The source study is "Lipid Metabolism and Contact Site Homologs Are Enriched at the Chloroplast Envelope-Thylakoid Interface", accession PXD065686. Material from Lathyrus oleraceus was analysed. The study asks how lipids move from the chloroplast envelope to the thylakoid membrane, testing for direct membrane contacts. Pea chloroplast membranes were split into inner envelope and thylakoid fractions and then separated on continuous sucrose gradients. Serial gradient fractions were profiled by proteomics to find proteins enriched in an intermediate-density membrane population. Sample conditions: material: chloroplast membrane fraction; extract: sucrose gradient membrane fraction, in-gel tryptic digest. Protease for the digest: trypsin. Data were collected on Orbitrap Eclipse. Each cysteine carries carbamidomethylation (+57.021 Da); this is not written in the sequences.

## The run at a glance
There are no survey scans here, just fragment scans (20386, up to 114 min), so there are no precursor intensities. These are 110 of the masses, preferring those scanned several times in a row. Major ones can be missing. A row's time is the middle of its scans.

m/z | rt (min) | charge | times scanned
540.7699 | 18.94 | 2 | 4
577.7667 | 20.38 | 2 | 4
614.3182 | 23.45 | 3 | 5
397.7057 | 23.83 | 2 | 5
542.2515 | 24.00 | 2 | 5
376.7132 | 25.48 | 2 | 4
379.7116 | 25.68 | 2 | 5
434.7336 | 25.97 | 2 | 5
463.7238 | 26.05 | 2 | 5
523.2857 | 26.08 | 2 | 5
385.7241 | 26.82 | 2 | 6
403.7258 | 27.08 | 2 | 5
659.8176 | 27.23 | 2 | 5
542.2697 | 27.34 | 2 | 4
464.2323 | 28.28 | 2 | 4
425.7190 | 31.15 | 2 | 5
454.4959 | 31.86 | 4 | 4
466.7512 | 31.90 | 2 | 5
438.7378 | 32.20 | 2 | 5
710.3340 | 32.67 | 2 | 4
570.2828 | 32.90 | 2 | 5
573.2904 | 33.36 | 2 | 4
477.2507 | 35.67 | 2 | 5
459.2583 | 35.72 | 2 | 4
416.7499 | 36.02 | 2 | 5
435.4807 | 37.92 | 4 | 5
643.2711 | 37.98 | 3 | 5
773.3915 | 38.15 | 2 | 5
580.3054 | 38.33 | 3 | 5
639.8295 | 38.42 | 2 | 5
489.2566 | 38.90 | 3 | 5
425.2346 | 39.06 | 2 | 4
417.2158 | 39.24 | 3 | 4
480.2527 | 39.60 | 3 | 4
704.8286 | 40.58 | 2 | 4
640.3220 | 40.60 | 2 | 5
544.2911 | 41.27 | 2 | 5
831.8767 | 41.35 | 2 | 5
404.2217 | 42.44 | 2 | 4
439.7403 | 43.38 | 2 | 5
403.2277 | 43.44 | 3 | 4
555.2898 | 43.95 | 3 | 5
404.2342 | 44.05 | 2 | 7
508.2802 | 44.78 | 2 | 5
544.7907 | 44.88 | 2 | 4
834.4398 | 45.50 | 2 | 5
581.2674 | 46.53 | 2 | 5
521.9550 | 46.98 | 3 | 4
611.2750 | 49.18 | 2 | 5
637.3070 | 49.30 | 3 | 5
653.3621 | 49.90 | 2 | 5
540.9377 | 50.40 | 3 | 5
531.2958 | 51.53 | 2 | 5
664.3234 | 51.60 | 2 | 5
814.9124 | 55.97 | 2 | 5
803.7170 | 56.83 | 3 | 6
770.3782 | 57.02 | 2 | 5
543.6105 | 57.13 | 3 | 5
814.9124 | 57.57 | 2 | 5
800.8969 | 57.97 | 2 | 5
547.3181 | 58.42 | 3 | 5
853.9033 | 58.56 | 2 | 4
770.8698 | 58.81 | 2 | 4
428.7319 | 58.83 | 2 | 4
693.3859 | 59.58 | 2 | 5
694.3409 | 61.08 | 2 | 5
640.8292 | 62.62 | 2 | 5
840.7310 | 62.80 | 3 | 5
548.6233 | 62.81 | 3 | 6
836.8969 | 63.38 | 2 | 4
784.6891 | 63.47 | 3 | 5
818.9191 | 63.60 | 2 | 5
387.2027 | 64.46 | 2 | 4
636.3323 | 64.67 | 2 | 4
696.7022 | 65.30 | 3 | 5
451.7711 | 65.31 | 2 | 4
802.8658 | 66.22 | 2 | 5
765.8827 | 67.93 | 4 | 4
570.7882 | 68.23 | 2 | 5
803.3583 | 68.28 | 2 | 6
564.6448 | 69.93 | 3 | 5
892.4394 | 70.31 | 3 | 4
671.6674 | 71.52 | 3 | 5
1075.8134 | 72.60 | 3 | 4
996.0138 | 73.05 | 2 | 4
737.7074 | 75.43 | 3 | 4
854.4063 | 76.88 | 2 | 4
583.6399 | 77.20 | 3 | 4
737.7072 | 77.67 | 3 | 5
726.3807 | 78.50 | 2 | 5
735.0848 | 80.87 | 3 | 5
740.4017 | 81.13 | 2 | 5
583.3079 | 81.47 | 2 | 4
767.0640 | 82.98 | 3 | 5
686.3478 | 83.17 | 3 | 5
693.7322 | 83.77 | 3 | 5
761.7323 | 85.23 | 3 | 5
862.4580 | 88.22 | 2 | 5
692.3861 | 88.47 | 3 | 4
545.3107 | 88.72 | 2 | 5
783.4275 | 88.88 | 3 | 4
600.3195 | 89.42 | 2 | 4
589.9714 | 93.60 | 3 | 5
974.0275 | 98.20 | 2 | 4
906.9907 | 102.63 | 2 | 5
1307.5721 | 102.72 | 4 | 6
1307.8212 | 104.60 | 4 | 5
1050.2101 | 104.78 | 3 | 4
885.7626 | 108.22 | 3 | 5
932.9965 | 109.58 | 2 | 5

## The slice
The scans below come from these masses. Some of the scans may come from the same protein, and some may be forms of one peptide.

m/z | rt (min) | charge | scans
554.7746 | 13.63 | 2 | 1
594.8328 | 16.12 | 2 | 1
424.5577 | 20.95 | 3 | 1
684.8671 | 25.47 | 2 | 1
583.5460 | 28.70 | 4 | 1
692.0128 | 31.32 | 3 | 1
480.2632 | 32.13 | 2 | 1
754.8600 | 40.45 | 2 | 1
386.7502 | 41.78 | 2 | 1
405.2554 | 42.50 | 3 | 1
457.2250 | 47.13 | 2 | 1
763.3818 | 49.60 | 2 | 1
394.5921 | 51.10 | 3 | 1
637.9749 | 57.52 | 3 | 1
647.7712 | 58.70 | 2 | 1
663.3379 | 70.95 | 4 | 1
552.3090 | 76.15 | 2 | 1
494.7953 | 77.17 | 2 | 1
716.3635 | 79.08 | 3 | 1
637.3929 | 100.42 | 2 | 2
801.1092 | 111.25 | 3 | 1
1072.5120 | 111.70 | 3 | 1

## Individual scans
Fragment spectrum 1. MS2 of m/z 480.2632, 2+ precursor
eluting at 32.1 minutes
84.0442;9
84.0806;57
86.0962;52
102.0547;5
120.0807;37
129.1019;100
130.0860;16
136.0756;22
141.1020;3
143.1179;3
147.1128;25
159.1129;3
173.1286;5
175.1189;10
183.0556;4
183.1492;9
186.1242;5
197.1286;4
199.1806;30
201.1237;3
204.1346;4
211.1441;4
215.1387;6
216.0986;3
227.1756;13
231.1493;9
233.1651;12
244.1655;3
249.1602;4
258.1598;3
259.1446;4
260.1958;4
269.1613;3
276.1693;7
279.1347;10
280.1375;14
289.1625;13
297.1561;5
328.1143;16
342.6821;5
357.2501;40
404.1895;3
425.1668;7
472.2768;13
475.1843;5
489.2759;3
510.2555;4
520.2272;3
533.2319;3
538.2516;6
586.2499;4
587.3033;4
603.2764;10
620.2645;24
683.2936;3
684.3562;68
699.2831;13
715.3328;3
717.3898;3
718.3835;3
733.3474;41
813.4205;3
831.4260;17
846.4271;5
Peak annotations:
mz,ion
147.1128,y1
260.1958,y2
357.2501,y3
472.2768,y4
587.3033,y5
684.3562,y6
342.6821,y6^2
831.4260,y7
276.1693,b2
603.2764,b5
813.4205,b7
129.1019,y1-18
130.0860,y1-17
258.1598,b2-18
259.1446,b2-17
586.2499,b5-17
328.1143,internal PDD
425.1668,internal PDDP
475.1843,internal FPDD
538.2516,internal PDDPI
84.0806,imm(K-17)
86.0962,imm(L/I)
120.0807,imm(F)
Putative peptide: KFPDDPIK
Confidence in the match: 99%
Next best: n/a

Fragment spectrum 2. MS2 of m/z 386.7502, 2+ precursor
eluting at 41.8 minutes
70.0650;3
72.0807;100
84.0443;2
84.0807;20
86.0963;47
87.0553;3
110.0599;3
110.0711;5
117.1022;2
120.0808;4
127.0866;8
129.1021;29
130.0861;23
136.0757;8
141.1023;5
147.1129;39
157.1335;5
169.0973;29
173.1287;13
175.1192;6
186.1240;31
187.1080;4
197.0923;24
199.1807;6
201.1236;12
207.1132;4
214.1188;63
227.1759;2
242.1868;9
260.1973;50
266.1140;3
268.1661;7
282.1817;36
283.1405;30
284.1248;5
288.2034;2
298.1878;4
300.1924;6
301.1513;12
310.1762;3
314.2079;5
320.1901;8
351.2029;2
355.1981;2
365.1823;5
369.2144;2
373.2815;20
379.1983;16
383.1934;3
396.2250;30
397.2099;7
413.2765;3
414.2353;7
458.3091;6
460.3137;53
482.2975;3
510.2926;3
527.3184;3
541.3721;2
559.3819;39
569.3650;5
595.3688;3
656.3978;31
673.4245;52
Peak annotations:
mz,ion
147.1129,y1
260.1973,y2
373.2815,y3
460.3137,y4
559.3819,y5
673.4245,y6
214.1188,b2
129.1021,y1-18
130.0861,y1-17
242.1868,y2-18
541.3721,y5-18
656.3978,y6-17
197.0923,b2-17
383.1934,b4-17
186.1240,a2
169.0973,internal VS-18
173.1287,internal SL-28
187.1080,internal VS
199.1807,internal LL-28
201.1236,internal SL
227.1759,internal LL
282.1817,internal VSL-18
283.1405,internal NVS-18
300.1924,internal VSL
301.1513,internal NVS
314.2079,internal SLL
413.2765,internal VSLL
414.2353,internal NVSL
72.0807,imm(V)
84.0807,imm(K-17)
86.0963,imm(L/I)
87.0553,imm(N)
Putative peptide: VNVSLLK
Confidence in the match: 99%
Next best: n/a

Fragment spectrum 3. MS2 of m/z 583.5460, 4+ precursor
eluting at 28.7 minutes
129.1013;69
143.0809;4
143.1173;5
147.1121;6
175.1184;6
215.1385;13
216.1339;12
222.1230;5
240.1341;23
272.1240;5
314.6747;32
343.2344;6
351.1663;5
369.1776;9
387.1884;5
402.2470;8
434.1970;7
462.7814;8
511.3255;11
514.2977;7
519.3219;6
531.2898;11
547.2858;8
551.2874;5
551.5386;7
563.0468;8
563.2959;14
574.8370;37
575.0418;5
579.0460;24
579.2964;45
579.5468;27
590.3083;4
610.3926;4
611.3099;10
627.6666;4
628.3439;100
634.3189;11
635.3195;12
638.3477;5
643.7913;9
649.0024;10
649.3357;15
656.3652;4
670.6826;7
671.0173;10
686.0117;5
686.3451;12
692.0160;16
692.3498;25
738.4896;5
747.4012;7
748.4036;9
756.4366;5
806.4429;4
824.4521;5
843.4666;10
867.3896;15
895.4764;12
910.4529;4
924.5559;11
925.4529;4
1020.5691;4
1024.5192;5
Peak annotations:
mz,ion
175.1184,y1
402.2470,y3
531.2898,y4
628.3439,y5
314.6747,y5^2
756.4366,y6
843.4666,y7
514.2977,y9^2
611.3099,y15^3
649.0024,y16^3
692.0160,y17^3
551.2874,y18^4
387.1884,b3
563.2959,y10-17^2
240.1341,b2-18
369.1776,b3-18
643.7913,b10-18^2
579.0460,precursor-18^4
579.2964,precursor-17^4
216.1339,internal SK
551.5386,y18^4 isotope
579.5468,precursor-17^4 isotope
649.3357,y16^3 isotope
692.3498,y17^3 isotope
Putative peptide: EKELEM[Oxidation]QREDLASKPENIR
Confidence in the match: 99%
Next best: n/a
Another precursor seems to contribute: AAEFLSTGQNK (2+), giving b2 143.0809, y1 147.1121, b3 272.1240, y5 547.2858, y6 634.3189, y7 747.4012

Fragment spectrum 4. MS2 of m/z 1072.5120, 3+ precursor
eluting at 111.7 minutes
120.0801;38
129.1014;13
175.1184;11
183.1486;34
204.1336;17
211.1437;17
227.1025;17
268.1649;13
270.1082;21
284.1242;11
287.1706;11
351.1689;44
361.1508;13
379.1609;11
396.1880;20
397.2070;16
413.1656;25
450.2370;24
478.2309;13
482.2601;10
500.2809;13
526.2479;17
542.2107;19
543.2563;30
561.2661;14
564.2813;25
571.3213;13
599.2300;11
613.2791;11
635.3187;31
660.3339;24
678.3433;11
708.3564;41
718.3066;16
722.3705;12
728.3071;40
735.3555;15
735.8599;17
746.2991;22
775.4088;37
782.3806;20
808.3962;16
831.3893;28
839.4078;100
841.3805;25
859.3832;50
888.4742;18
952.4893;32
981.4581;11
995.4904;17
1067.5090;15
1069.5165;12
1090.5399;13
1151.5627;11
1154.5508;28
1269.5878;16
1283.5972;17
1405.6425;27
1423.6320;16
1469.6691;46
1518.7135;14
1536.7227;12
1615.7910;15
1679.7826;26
Peak annotations:
mz,ion
204.1336,y2
351.1689,y3
450.2370,y4
564.2813,y5
635.3187,y6
782.3806,y7
839.4078,y8
952.4893,y9
1067.5090,y10
1154.5508,y11
1283.5972,y12
1469.6691,y14
1679.7826,y16
1269.5878,y24^2
379.1609,b4
478.2309,b5
678.3433,b7
775.4088,b8
1423.6320,b14
1536.7227,b15
129.1014,y1-18
287.1706,y3-64
500.2809,y5-64
571.3213,y6-64
1615.7910,y16-64
831.3893,y16-18^2
361.1508,b4-18
660.3339,b7-18
1405.6425,b14-18
1518.7135,b15-18
183.1486,internal LP-28
211.1437,internal LP
227.1025,internal PE
268.1649,internal PIG
284.1242,internal PEG
397.2070,internal LPEG
413.1656,internal PEGE
526.2479,internal PIGEE
542.2107,internal PEGEE
599.2300,internal PEGEEG
613.2791,internal PIGEES
120.0801,imm(F)
Putative peptide: SGSFVSLPEGEEGFLPIGEESDIGFANVM[Oxidation]GK
Confidence in the match: 99%
Next best: n/a

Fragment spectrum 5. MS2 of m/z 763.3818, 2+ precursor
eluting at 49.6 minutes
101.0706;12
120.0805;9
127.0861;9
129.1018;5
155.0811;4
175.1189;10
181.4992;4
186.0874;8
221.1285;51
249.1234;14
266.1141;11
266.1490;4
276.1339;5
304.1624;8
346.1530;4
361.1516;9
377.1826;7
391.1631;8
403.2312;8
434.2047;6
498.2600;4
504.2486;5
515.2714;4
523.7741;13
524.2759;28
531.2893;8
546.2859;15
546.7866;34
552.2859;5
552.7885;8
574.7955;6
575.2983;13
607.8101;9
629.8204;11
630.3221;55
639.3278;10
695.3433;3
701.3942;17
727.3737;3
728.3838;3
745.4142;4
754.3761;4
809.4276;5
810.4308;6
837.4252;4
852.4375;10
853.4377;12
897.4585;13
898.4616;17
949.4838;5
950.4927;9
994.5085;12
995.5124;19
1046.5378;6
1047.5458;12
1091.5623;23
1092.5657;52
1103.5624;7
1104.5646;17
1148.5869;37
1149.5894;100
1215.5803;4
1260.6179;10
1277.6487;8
Peak annotations: no ion series assigned
Putative peptide: unknown

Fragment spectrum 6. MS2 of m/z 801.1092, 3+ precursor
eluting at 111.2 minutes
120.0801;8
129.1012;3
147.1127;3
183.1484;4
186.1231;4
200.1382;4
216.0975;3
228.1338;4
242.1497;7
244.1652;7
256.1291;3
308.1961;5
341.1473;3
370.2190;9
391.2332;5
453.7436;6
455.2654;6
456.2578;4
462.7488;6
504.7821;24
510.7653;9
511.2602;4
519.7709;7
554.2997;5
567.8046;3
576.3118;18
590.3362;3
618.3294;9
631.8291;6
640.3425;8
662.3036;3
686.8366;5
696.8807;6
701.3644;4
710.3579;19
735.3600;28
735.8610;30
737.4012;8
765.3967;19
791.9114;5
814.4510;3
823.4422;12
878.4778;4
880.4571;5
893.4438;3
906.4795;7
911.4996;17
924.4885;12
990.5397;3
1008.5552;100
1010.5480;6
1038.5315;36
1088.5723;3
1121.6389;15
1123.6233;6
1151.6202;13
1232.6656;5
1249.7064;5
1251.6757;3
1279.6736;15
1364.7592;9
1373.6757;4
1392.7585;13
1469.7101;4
Peak annotations: no ion series assigned
Putative peptide: unidentified
Part of the spectrum fits: NVRPGADLTNLQLPPLFYFPK (3+), giving y1 147.1127, y2 244.1652, b3 370.2190, y3 391.2332, y4 554.2997, y5 701.3644, b7 710.3579, y6 814.4510, b8 823.4422, y7 911.4996, b9 924.4885, y8 1008.5552, b10 1038.5315, y9 1121.6389, b11 1151.6202, y10 1249.7064, b12 1279.6736, b13 1392.7585

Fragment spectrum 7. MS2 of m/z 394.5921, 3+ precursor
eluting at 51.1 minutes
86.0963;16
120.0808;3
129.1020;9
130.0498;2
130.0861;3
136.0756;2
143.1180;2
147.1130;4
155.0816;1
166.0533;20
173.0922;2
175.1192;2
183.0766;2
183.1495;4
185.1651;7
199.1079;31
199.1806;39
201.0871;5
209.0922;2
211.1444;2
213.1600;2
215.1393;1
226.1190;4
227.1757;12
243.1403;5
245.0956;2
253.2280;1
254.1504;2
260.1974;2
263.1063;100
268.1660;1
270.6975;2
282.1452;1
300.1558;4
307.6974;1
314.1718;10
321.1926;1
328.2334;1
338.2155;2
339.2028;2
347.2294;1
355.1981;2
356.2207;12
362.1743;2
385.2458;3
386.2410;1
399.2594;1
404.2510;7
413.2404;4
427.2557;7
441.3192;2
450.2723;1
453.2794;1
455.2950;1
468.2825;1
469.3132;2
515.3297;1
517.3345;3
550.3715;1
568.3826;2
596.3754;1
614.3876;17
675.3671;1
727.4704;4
Peak annotations:
mz,ion
147.1130,y1
260.1974,y2
347.2294,y3
404.2510,y4
517.3345,y5
614.3876,y6
307.6974,y6^2
727.4704,y7
213.1600,b2
455.2950,b4
568.3826,b5
129.1020,y1-18
130.0861,y1-17
386.2410,y4-18
596.3754,y6-18
550.3715,b5-18
453.2794,b9-17^2
185.1651,a2
86.0963,imm(L/I)
Putative peptide: VLNKIPIGSLK
Confidence in the match: 99%
Next best: n/a

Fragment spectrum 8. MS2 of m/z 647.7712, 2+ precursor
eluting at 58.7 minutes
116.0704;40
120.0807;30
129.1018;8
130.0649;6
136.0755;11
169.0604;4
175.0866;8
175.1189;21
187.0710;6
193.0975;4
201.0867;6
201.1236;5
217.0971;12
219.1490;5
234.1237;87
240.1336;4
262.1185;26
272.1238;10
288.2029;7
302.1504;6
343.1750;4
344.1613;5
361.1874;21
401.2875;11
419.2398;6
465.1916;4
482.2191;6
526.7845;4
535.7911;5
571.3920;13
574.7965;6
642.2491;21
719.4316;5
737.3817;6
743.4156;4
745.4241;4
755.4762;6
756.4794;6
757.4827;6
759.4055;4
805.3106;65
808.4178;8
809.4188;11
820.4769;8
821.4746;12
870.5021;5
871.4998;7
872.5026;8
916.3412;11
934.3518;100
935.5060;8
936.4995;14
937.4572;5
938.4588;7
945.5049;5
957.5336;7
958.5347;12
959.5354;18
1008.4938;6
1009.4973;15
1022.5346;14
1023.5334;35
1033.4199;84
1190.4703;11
Peak annotations:
mz,ion
175.1189,y1
482.2191,y3
642.2491,y4
805.3106,y5
934.3518,y6
1033.4199,y7
262.1185,b2
361.1874,b3
465.1916,y3-17
916.3412,y6-18
343.1750,b3-18
344.1613,b3-17
234.1237,a2
120.0807,imm(F)
136.0755,imm(Y)
Putative peptide: NFVEYCCFR
Confidence in the match: 99%
Next best: n/a

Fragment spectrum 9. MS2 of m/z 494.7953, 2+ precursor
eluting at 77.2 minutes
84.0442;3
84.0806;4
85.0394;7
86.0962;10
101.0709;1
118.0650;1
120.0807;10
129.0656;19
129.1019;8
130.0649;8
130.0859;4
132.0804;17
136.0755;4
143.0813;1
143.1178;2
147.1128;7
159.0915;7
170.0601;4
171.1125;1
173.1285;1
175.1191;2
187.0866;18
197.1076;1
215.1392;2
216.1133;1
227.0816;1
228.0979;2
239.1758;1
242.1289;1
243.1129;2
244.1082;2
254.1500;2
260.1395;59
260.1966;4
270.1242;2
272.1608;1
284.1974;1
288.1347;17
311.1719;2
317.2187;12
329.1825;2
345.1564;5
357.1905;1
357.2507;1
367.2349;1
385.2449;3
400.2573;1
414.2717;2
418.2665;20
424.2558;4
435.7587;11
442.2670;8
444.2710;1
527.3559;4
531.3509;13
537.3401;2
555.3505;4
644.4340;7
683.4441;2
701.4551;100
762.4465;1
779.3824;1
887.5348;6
Peak annotations:
mz,ion
147.1128,y1
260.1966,y2
317.2187,y3
418.2665,y4
531.3509,y5
644.4340,y6
701.4551,y7
887.5348,y8
444.2710,y8^2
288.1347,b2
345.1564,b3
129.1019,y1-18
130.0859,y1-17
400.2573,y4-18
683.4441,y7-18
435.7587,y8-17^2
270.1242,b2-18
260.1395,a2
143.1178,internal GL-28
171.1125,internal GL
215.1392,internal IT
216.1133,internal WG-28
244.1082,internal WG
254.1500,internal ITG-18
272.1608,internal ITG
284.1974,internal GLI
357.1905,internal WGL
385.2449,internal GLIT
84.0806,imm(K-17)
86.0962,imm(L/I)
159.0915,imm(W)
Putative peptide: TWGLITGLK
Confidence in the match: 99%
Next best: n/a

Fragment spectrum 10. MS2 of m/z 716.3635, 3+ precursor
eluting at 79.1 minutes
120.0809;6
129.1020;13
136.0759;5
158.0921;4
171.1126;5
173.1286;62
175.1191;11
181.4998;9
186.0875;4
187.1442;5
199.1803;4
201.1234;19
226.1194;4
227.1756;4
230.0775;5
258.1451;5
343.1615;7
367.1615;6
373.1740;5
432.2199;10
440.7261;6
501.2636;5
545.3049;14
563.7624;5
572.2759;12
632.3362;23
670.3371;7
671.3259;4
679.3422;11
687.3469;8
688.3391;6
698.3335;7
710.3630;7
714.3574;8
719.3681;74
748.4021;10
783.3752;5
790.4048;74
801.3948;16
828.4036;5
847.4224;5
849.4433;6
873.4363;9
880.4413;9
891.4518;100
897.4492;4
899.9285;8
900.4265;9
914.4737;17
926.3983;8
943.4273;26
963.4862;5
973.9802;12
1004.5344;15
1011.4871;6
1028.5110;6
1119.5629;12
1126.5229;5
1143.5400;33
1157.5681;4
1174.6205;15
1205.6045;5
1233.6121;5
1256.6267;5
Peak annotations:
mz,ion
175.1191,y1
432.2199,y3
545.3049,y4
632.3362,y5
719.3681,y6
790.4048,y7
891.4518,y8
1004.5344,y9
1119.5629,y10
1233.6121,y11
973.9802,y17^2
201.1234,b2
258.1451,b3
373.1740,b4
501.2636,b5
687.3469,b6
801.3948,b7
914.4737,b8
1028.5110,b9
1143.5400,b10
572.2759,b10^2
1256.6267,b11
679.3422,b12^2
158.0921,y1-17
873.4363,y8-18
783.3752,b7-18
897.4492,b8-17
1011.4871,b9-17
1126.5229,b10-17
563.7624,b10-17^2
670.3371,b12-18^2
173.1286,a2
710.3630,precursor-18^3
171.1126,internal LG
230.0775,internal ND
343.1615,internal LND
Putative peptide: SLGDKWNLNDLTASSIQER
Confidence in the match: 99%
Next best: n/a

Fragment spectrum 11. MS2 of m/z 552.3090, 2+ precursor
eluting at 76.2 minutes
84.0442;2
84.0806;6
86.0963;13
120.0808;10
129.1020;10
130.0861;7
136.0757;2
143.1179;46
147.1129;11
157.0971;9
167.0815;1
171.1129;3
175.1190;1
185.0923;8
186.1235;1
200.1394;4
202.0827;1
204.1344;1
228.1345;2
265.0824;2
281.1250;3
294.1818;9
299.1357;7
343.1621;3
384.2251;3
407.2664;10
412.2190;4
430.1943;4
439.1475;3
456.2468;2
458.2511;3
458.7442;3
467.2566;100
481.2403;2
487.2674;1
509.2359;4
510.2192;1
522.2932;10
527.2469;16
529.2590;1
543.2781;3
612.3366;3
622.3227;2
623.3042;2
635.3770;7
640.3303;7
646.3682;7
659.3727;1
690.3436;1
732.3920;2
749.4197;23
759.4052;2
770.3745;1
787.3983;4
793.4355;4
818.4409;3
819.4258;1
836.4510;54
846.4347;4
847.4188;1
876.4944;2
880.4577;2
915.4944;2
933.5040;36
Peak annotations:
mz,ion
147.1129,y1
294.1818,y2
407.2664,y3
522.2932,y4
635.3770,y5
749.4197,y6
836.4510,y7
933.5040,y8
467.2566,y8^2
171.1129,b2
129.1020,y1-18
130.0861,y1-17
732.3920,y6-17
818.4409,y7-18
819.4258,y7-17
915.4944,y8-18
458.2511,y8-18^2
458.7442,y8-17^2
143.1179,a2
157.0971,internal PS-28
167.0815,internal PS-18
185.0923,internal PS
200.1394,internal NI-28
202.0827,internal SN
228.1345,internal NI
281.1250,internal PSN-18
299.1357,internal PSN
343.1621,internal NID
412.2190,internal IPSN
430.1943,internal SNID
456.2468,internal NIDL
527.2469,internal PSNID
640.3303,internal PSNIDL
84.0806,imm(K-17)
86.0963,imm(L/I)
120.0808,imm(F)
Putative peptide: GIPSNIDLFK
Confidence in the match: 99%
Next best: n/a

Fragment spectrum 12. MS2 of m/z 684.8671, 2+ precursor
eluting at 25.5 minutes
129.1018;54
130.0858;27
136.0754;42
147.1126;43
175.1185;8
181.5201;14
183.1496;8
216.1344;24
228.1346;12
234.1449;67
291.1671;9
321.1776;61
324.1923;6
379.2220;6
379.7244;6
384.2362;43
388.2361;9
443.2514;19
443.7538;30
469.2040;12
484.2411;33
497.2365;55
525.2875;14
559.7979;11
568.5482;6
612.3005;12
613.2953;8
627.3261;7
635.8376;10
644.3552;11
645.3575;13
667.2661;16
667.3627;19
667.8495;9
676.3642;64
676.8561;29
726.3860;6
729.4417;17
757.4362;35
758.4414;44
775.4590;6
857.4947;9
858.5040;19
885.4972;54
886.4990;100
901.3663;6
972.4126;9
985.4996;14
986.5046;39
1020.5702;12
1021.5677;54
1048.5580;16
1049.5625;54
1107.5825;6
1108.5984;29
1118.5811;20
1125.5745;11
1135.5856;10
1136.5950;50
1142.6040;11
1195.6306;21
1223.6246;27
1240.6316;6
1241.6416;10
Peak annotations:
mz,ion
147.1126,y1
234.1449,y2
321.1776,y3
484.2411,y4
612.3005,y5
985.4996,y8
228.1346,b2
384.2362,b3
644.3552,b5
757.4362,b6
379.2220,b6^2
885.4972,b7
443.2514,b7^2
1048.5580,b8
1135.5856,b9
129.1018,y1-18
130.0858,y1-17
216.1344,y2-18
627.3261,b5-17
729.4417,a6
857.4947,a7
1020.5702,a8
136.0754,imm(Y)
Putative peptide: VQRPYLQYSSK
Confidence in the match: 99%
Next best: n/a

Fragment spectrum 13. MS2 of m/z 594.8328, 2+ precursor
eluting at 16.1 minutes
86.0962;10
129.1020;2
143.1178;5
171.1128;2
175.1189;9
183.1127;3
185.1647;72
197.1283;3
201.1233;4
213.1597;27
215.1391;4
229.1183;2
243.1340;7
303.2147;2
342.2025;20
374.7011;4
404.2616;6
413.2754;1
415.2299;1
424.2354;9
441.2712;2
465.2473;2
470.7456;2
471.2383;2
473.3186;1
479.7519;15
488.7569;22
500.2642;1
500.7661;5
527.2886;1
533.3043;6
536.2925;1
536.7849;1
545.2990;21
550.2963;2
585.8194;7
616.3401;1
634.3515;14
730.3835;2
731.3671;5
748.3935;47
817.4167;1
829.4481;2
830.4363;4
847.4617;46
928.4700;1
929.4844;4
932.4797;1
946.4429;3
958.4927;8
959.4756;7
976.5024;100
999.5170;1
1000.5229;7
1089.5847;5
Peak annotations:
mz,ion
175.1189,y1
303.2147,y2
404.2616,y3
533.3043,y4
634.3515,y5
748.3935,y6
374.7011,y6^2
847.4617,y7
424.2354,y7^2
976.5024,y8
488.7569,y8^2
1089.5847,y9
545.2990,y9^2
213.1597,b2
342.2025,b3
441.2712,b4
616.3401,y5-18
730.3835,y6-18
731.3671,y6-17
829.4481,y7-18
830.4363,y7-17
415.2299,y7-18^2
958.4927,y8-18
959.4756,y8-17
479.7519,y8-18^2
536.2925,y9-18^2
536.7849,y9-17^2
185.1647,a2
413.2754,a4
201.1233,internal EV-28
215.1391,internal IE-28
229.1183,internal EV
243.1340,internal IE
86.0962,imm(L/I)
Putative peptide: VIEVNTETKR
Confidence in the match: 99%
Next best: n/a

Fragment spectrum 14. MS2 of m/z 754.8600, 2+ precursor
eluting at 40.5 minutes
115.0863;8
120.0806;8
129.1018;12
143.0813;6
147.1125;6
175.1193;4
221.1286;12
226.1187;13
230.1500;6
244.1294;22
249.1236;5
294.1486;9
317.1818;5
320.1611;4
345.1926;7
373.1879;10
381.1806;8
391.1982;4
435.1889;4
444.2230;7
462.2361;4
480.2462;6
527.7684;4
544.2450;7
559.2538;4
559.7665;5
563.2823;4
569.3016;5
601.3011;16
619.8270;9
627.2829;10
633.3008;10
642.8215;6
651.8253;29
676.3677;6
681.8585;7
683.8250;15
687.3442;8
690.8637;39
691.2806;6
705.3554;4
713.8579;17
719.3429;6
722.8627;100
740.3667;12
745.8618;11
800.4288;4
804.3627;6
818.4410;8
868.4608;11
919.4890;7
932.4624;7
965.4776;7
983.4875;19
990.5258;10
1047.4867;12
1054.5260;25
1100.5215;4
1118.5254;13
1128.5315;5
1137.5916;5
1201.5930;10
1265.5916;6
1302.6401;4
Peak annotations:
mz,ion
147.1125,y1
294.1486,y2
381.1806,y3
544.2450,y4
691.2806,y5
804.3627,y6
932.4624,y7
1047.4867,y8
1118.5254,y9
559.7665,y9^2
1265.5916,y10
633.3008,y10^2
683.8250,y11^2
719.3429,y12^2
143.0813,b2
244.1294,b3
391.1982,b4
462.2361,b5
705.3554,b7
818.4410,b8
965.4776,b9
1128.5315,b10
129.1018,y1-18
230.1500,y2-64
317.1818,y3-64
480.2462,y4-64
627.2829,y5-64
740.3667,y6-64
868.4608,y7-64
983.4875,y8-64
1054.5260,y9-64
1100.5215,y9-18
527.7684,y9-64^2
1201.5930,y10-64
601.3011,y10-64^2
1302.6401,y11-64
651.8253,y11-64^2
226.1187,b3-18
373.1879,b4-18
444.2230,b5-18
559.2538,b6-18
687.3442,b7-18
800.4288,b8-18
115.0863,a2
722.8627,precursor-64^2
745.8618,precursor-18^2
320.1611,internal ATF
435.1889,internal TFAD
120.0806,imm(F)
Putative peptide: AATFADKLM[Oxidation]YSM[Oxidation]K
Confidence in the match: 99%
Next best: n/a

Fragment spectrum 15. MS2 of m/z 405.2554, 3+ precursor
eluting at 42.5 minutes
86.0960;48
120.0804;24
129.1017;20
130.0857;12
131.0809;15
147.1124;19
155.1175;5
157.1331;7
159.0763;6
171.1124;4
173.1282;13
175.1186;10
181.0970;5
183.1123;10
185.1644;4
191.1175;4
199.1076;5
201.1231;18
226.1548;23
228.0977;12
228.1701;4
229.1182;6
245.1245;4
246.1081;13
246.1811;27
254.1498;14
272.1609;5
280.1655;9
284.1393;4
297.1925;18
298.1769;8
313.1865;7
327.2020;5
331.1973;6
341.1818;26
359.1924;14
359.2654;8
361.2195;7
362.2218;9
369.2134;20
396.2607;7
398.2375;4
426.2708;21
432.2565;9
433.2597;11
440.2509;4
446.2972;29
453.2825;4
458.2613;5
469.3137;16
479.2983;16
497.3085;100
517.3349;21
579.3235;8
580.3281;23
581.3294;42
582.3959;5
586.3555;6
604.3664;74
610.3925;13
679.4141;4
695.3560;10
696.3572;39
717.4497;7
Peak annotations:
mz,ion
147.1124,y1
246.1811,y2
359.2654,y3
446.2972,y4
517.3349,y5
604.3664,y6
717.4497,y7
226.1548,b2
327.2020,b3
426.2708,b4
497.3085,b5
610.3925,b6
129.1017,y1-18
130.0857,y1-17
228.1701,y2-18
586.3555,y6-18
479.2983,b5-18
679.4141,b7-18
469.3137,a5
582.3959,a6
131.0809,internal SA-28
159.0763,internal SA
171.1124,internal VA
173.1282,internal TV-28
181.0970,internal PT-18
183.1123,internal TV-18
199.1076,internal PT
201.1231,internal TV
228.0977,internal SAS-18
246.1081,internal SAS
254.1498,internal TVA-18
272.1609,internal TVA
280.1655,internal PTV-18
298.1769,internal PTV
359.1924,internal ISAS
369.2134,internal PTVA
86.0960,imm(L/I)
Putative peptide: KPTVAISASLVK
Confidence in the match: 99%
Next best: n/a

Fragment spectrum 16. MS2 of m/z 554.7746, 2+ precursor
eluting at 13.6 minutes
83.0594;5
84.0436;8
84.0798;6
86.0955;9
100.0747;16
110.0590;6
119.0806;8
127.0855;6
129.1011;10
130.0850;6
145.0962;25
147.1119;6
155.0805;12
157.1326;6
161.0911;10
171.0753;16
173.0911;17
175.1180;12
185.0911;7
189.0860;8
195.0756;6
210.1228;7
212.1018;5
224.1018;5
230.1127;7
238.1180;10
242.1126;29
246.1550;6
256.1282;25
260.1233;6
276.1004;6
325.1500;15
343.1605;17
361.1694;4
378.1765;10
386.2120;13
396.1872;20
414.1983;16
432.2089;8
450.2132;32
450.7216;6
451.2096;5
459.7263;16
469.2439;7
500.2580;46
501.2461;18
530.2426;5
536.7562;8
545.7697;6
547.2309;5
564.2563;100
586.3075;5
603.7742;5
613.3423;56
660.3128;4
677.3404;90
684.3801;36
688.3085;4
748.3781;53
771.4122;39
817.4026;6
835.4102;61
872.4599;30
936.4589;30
Peak annotations:
mz,ion
175.1180,y1
246.1550,y2
450.2132,y4
564.2563,y5
677.3404,y6
748.3781,y7
835.4102,y8
936.4589,y9
173.0911,b2
361.1694,b4
432.2089,b5
386.2120,y4-64
500.2580,y5-64
547.2309,y5-17
613.3423,y6-64
660.3128,y6-17
684.3801,y7-64
771.4122,y8-64
817.4026,y8-18
872.4599,y9-64
459.7263,y9-18^2
155.0805,b2-18
256.1282,b3-18
343.1605,b4-18
414.1983,b5-18
145.0962,a2
545.7697,precursor-18^2
161.0911,internal TS-28
171.0753,internal TS-18
189.0860,internal TS
242.1126,internal TSA-18
260.1233,internal TSA
276.1004,internal GM[Oxidation]A
86.0955,imm(L/I)
Putative peptide: ATTSAINGM[Oxidation]AR
Confidence in the match: 99%
Next best: n/a

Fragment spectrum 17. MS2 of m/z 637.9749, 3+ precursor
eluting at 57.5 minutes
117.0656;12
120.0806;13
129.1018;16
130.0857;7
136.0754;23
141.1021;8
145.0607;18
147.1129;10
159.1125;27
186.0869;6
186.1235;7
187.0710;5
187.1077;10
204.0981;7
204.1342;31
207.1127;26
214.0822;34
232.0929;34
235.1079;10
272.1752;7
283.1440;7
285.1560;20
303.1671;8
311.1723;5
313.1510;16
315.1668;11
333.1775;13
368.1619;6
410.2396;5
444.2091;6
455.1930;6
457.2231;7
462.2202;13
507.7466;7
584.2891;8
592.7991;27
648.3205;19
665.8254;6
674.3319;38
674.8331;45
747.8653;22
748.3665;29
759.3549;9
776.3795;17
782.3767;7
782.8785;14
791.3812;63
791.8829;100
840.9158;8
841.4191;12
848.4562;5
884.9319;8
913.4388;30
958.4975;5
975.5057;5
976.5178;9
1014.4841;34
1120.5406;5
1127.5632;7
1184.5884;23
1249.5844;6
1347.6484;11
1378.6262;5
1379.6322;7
Peak annotations:
mz,ion
147.1129,y1
204.1342,y2
333.1775,y3
462.2202,y4
648.3205,y6
776.3795,y7
913.4388,y8
457.2231,y8^2
1014.4841,y9
507.7466,y9^2
1127.5632,y10
1184.5884,y11
592.7991,y11^2
1347.6484,y12
674.3319,y12^2
747.8653,y13^2
791.3812,y14^2
840.9158,y15^2
145.0607,b2
232.0929,b3
129.1018,y1-18
130.0857,y1-17
186.1235,y2-18
187.1077,y2-17
315.1668,y3-18
444.2091,y4-18
759.3549,y7-17
584.2891,y11-17^2
782.3767,y14-18^2
214.0822,b3-18
313.1510,b4-18
117.0656,a2
204.0981,a3
187.0710,internal EG
207.1127,internal SF-28
235.1079,internal SF
368.1619,internal FYG
455.1930,internal SFYG
120.0806,imm(F)
136.0754,imm(Y)
674.8331,y12^2 isotope
748.3665,y13^2 isotope
791.8829,y14^2 isotope
841.4191,y15^2 isotope
Putative peptide: SGSVSFYGLTHQSVEEGK
Confidence in the match: 99%
Next best: n/a

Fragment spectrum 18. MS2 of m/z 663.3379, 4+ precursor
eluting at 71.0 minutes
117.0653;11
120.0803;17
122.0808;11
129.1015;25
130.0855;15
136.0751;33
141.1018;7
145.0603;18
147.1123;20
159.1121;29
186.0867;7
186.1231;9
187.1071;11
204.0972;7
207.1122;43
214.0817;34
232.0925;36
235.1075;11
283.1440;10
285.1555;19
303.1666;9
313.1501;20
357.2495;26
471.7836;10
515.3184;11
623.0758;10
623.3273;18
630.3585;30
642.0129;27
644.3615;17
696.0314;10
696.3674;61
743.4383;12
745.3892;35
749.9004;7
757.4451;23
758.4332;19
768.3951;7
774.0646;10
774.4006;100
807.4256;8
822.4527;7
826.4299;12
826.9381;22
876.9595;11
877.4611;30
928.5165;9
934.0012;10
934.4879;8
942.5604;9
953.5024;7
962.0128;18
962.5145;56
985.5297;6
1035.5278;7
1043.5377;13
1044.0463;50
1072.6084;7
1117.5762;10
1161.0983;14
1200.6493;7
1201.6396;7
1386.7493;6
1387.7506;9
Compared with scan 17, the neutral mass is about 738.42 Da heavier. Recurring here: scan 17's b2, b3 and y1. Moved by the same mass, divided by the ion's charge: that scan's y2 to 942.5604 (y9 here), y4 to 1200.6493 (y11 here), y6 to 1386.7493 (y13 here), y8^2 to 826.4299 (y15^2 here), y9^2 to 876.9595 (y16^2 here).
Peak annotations:
mz,ion
147.1123,y1
357.2495,y3
515.3184,y5
644.3615,y6
757.4451,y7
942.5604,y9
471.7836,y9^2
1200.6493,y11
1386.7493,y13
826.4299,y15^2
876.9595,y16^2
962.0128,y18^2
1043.5377,y19^2
696.0314,y19^3
774.0646,y21^3
145.0603,b2
232.0925,b3
129.1015,y1-18
130.0855,y1-17
953.5024,y18-17^2
214.0817,b3-18
313.1501,b4-18
117.0653,a2
204.0972,a3
120.0803,imm(F)
136.0751,imm(Y)
826.9381,y15^2 isotope
1387.7506,y13 isotope
Putative peptide: SGSVSFYGLTHQSVEEGKLESAPIK
Confidence in the match: 99%
Next best: n/a

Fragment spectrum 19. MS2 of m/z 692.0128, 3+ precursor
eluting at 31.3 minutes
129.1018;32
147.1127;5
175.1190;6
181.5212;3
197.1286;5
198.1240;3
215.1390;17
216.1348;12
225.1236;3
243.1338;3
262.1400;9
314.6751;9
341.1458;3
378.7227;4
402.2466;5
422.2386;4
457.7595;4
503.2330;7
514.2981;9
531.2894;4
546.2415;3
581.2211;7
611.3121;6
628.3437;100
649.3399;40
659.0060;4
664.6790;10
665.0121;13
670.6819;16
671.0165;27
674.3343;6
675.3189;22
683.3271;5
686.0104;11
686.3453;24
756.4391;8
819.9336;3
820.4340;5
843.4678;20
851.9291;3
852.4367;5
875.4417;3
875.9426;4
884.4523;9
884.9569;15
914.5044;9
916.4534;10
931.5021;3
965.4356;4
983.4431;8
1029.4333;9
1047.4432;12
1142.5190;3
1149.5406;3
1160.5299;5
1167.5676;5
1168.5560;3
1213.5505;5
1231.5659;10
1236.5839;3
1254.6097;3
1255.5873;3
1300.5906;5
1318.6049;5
Compared with scan 3, the neutral mass is about 257.14 Da lighter. Shared peaks include scan 3's y1, y3, y4, y5, y5^2, y6, y7 and y9^2.
Peak annotations:
mz,ion
175.1190,y1
402.2466,y3
531.2894,y4
628.3437,y5
314.6751,y5^2
756.4391,y6
378.7227,y6^2
843.4678,y7
422.2386,y7^2
914.5044,y8
457.7595,y8^2
514.2981,y9^2
851.9291,y14^2
916.4534,y15^2
243.1338,b2
1047.4432,b8
1160.5299,b9
1231.5659,b10
1318.6049,b11
611.3121,y5-17
819.9336,y14-64^2
884.4523,y15-64^2
225.1236,b2-18
983.4431,b8-64
1029.4333,b8-18
1142.5190,b9-18
1167.5676,b10-64
1213.5505,b10-18
1300.5906,b11-18
215.1390,a2
670.6819,precursor-64^3
686.0104,precursor-18^3
686.3453,precursor-17^3
198.1240,internal SK-18
216.1348,internal SK
341.1458,internal PEN
671.0165,precursor-64^3 isotope
820.4340,y14-64^2 isotope
852.4367,y14^2 isotope
884.9569,y15-64^2 isotope
Putative peptide: ELEM[Oxidation]QREDLASKPENIR
Confidence in the match: 99%
Next best: n/a

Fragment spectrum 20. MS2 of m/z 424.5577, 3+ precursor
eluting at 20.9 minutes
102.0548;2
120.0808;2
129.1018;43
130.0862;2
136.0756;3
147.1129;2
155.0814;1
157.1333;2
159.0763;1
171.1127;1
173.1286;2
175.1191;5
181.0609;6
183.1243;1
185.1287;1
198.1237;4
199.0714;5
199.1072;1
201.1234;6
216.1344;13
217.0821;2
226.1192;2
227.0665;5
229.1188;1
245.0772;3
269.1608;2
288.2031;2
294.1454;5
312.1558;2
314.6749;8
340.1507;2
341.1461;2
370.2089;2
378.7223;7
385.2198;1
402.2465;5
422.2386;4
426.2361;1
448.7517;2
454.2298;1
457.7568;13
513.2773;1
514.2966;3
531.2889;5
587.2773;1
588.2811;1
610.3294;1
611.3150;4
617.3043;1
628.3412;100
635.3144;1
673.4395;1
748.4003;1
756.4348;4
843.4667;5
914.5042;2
Against scan 19, this peptide measures about 802.37 Da lighter. Recurring here: that scan's y5^2, y6, y6^2, y7, y7^2, y8, y8^2 and y9^2. Moved by the same mass: that scan's b8 to 245.0772 (b2 here).
Peak annotations:
mz,ion
175.1191,y1
288.2031,y2
402.2465,y3
531.2889,y4
628.3412,y5
314.6749,y5^2
756.4348,y6
378.7223,y6^2
843.4667,y7
422.2386,y7^2
914.5042,y8
457.7568,y8^2
514.2966,y9^2
245.0772,b2
385.2198,y3-17
513.2773,y4-18
610.3294,y5-18
611.3150,y5-17
370.2089,y6-17^2
448.7517,y8-18^2
227.0665,b2-18
340.1507,b3-18
102.0548,a1
217.0821,a2
157.1333,internal LA-28
159.0763,internal AS
185.1287,internal LA
198.1237,internal SK-18
201.1234,internal DL-28
216.1344,internal SK
229.1188,internal DL
341.1461,internal PEN
454.2298,internal PENI
Putative peptide: EDLASKPENIR
Confidence in the match: 99%
Next best: n/a

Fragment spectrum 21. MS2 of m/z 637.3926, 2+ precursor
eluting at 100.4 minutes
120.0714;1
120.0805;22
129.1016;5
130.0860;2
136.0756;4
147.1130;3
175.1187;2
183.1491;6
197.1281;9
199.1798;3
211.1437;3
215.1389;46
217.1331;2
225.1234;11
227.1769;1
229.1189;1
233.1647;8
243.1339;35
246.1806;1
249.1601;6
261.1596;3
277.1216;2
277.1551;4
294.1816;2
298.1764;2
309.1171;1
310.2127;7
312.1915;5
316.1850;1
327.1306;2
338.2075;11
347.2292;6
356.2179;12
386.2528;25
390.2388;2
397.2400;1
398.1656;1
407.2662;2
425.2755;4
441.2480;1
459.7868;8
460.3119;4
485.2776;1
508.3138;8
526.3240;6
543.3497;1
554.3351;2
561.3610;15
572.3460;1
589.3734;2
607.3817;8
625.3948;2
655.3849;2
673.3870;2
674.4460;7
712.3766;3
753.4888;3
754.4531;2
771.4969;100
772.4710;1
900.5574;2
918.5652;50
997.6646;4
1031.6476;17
Peak annotations:
mz,ion
147.1130,y1
246.1806,y2
347.2292,y3
460.3119,y4
561.3610,y5
674.4460,y6
771.4969,y7
386.2528,y7^2
918.5652,y8
459.7868,y8^2
1031.6476,y9
243.1339,b2
356.2179,b3
129.1016,y1-18
130.0860,y1-17
543.3497,y5-18
753.4888,y7-18
900.5574,y8-18
225.1234,b2-18
338.2075,b3-18
485.2776,b4-18
215.1389,a2
183.1491,internal PI-28
199.1798,internal LI-28
211.1437,internal PI
227.1769,internal LI
233.1647,internal IF-28
261.1596,internal IF
294.1816,internal PIT-18
298.1764,internal TLT-18
312.1915,internal PIT
316.1850,internal TLT
425.2755,internal PITL
526.3240,internal PITLT
625.3948,internal PITLTV
120.0805,imm(F)
Putative peptide: ELIFPITLTVK
Confidence in the match: 99%
Next best: n/a

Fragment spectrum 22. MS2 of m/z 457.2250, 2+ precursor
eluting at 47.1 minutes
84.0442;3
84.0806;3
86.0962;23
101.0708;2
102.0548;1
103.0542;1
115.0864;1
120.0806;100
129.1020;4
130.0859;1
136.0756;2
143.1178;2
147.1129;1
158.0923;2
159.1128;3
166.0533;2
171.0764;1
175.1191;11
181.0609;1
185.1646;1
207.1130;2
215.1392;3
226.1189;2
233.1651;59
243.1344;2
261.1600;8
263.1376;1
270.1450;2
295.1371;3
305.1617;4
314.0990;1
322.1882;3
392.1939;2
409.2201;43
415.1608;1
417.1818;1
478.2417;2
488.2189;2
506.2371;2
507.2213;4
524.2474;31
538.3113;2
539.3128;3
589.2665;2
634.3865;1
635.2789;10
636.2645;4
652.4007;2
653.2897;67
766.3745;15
Peak annotations:
mz,ion
175.1191,y1
409.2201,y3
524.2474,y4
653.2897,y5
261.1600,b2
158.0923,y1-17
392.1939,y3-17
506.2371,y4-18
507.2213,y4-17
635.2789,y5-18
636.2645,y5-17
233.1651,a2
84.0442,imm(E-18)
86.0962,imm(L/I)
102.0548,imm(E)
120.0806,imm(F)
Putative peptide: IFEDFSR
Confidence in the match: 50%
Next best: IFDEFSR 10%; something else 40%

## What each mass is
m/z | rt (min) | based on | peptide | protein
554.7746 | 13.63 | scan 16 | ATTSAINGM[Oxidation]AR | Uncharacterized protein (A0A9D5H117)
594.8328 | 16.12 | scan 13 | VIEVNTETKR | EFTS
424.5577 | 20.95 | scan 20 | EDLASKPENIR | EFTS
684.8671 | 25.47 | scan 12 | VQRPYLQYSSK | Uncharacterized protein (A0A9D4WIW2)
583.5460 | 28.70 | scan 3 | EKELEM[Oxidation]QREDLASKPENIR | EFTS
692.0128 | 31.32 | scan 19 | ELEM[Oxidation]QREDLASKPENIR | EFTS
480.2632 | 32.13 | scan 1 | KFPDDPIK | Uncharacterized protein (A0A9D5H117)
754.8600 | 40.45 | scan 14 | AATFADKLM[Oxidation]YSM[Oxidation]K | Uncharacterized protein (A0A9D4WIW2)
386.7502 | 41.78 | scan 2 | VNVSLLK | Uncharacterized protein (A0A9D5H117)
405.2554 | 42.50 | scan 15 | KPTVAISASLVK | EFTS
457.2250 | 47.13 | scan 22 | IFEDFSR (uncertain) | -
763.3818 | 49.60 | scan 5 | not assigned | -
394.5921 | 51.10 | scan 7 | VLNKIPIGSLK | Reticulon-like protein (A0A9D4XIC9)
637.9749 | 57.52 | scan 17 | SGSVSFYGLTHQSVEEGK | Uncharacterized protein (A0A9D4WIW2)
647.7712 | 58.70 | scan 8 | NFVEYCCFR | Uncharacterized protein (A0A9D5H117)
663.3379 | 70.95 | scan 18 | SGSVSFYGLTHQSVEEGKLESAPIK | Uncharacterized protein (A0A9D4WIW2)
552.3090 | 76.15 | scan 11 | GIPSNIDLFK | Uncharacterized protein (A0A9D5H117)
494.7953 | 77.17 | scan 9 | TWGLITGLK | Uncharacterized protein (A0A9D4WIW2)
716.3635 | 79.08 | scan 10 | SLGDKWNLNDLTASSIQER | Uncharacterized protein (A0A9D5H117)
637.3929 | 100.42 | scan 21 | ELIFPITLTVK | Uncharacterized protein (A0A9D5H117)
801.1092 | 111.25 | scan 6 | not assigned | -
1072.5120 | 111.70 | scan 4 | SGSFVSLPEGEEGFLPIGEESDIGFANVM[Oxidation]GK | EFTS

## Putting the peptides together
- Scans 1, 2, 8, 10, 11, 16 and 21: 7 peptides of Uncharacterized protein (KIW84_015818, A0A9D5H117). These scans cover residues 38-56, 154-162, 422-432, 441-448, 580-600 and 695-701 of its 810 residues.
- Scans 3, 4, 13, 15, 19 and 20: 6 peptides of Elongation factor Ts, mitochondrial (EFTS, A0A9D4YQ80). These scans cover residues 199-208, 266-296, 835-846 and 959-977 of its 1044 residues.
- Scans 9, 12, 14, 17 and 18: 5 peptides of Uncharacterized protein (KIW84_050580, A0A9D4WIW2). These scans cover residues 106-130, 196-215 and 294-306 of its 356 residues.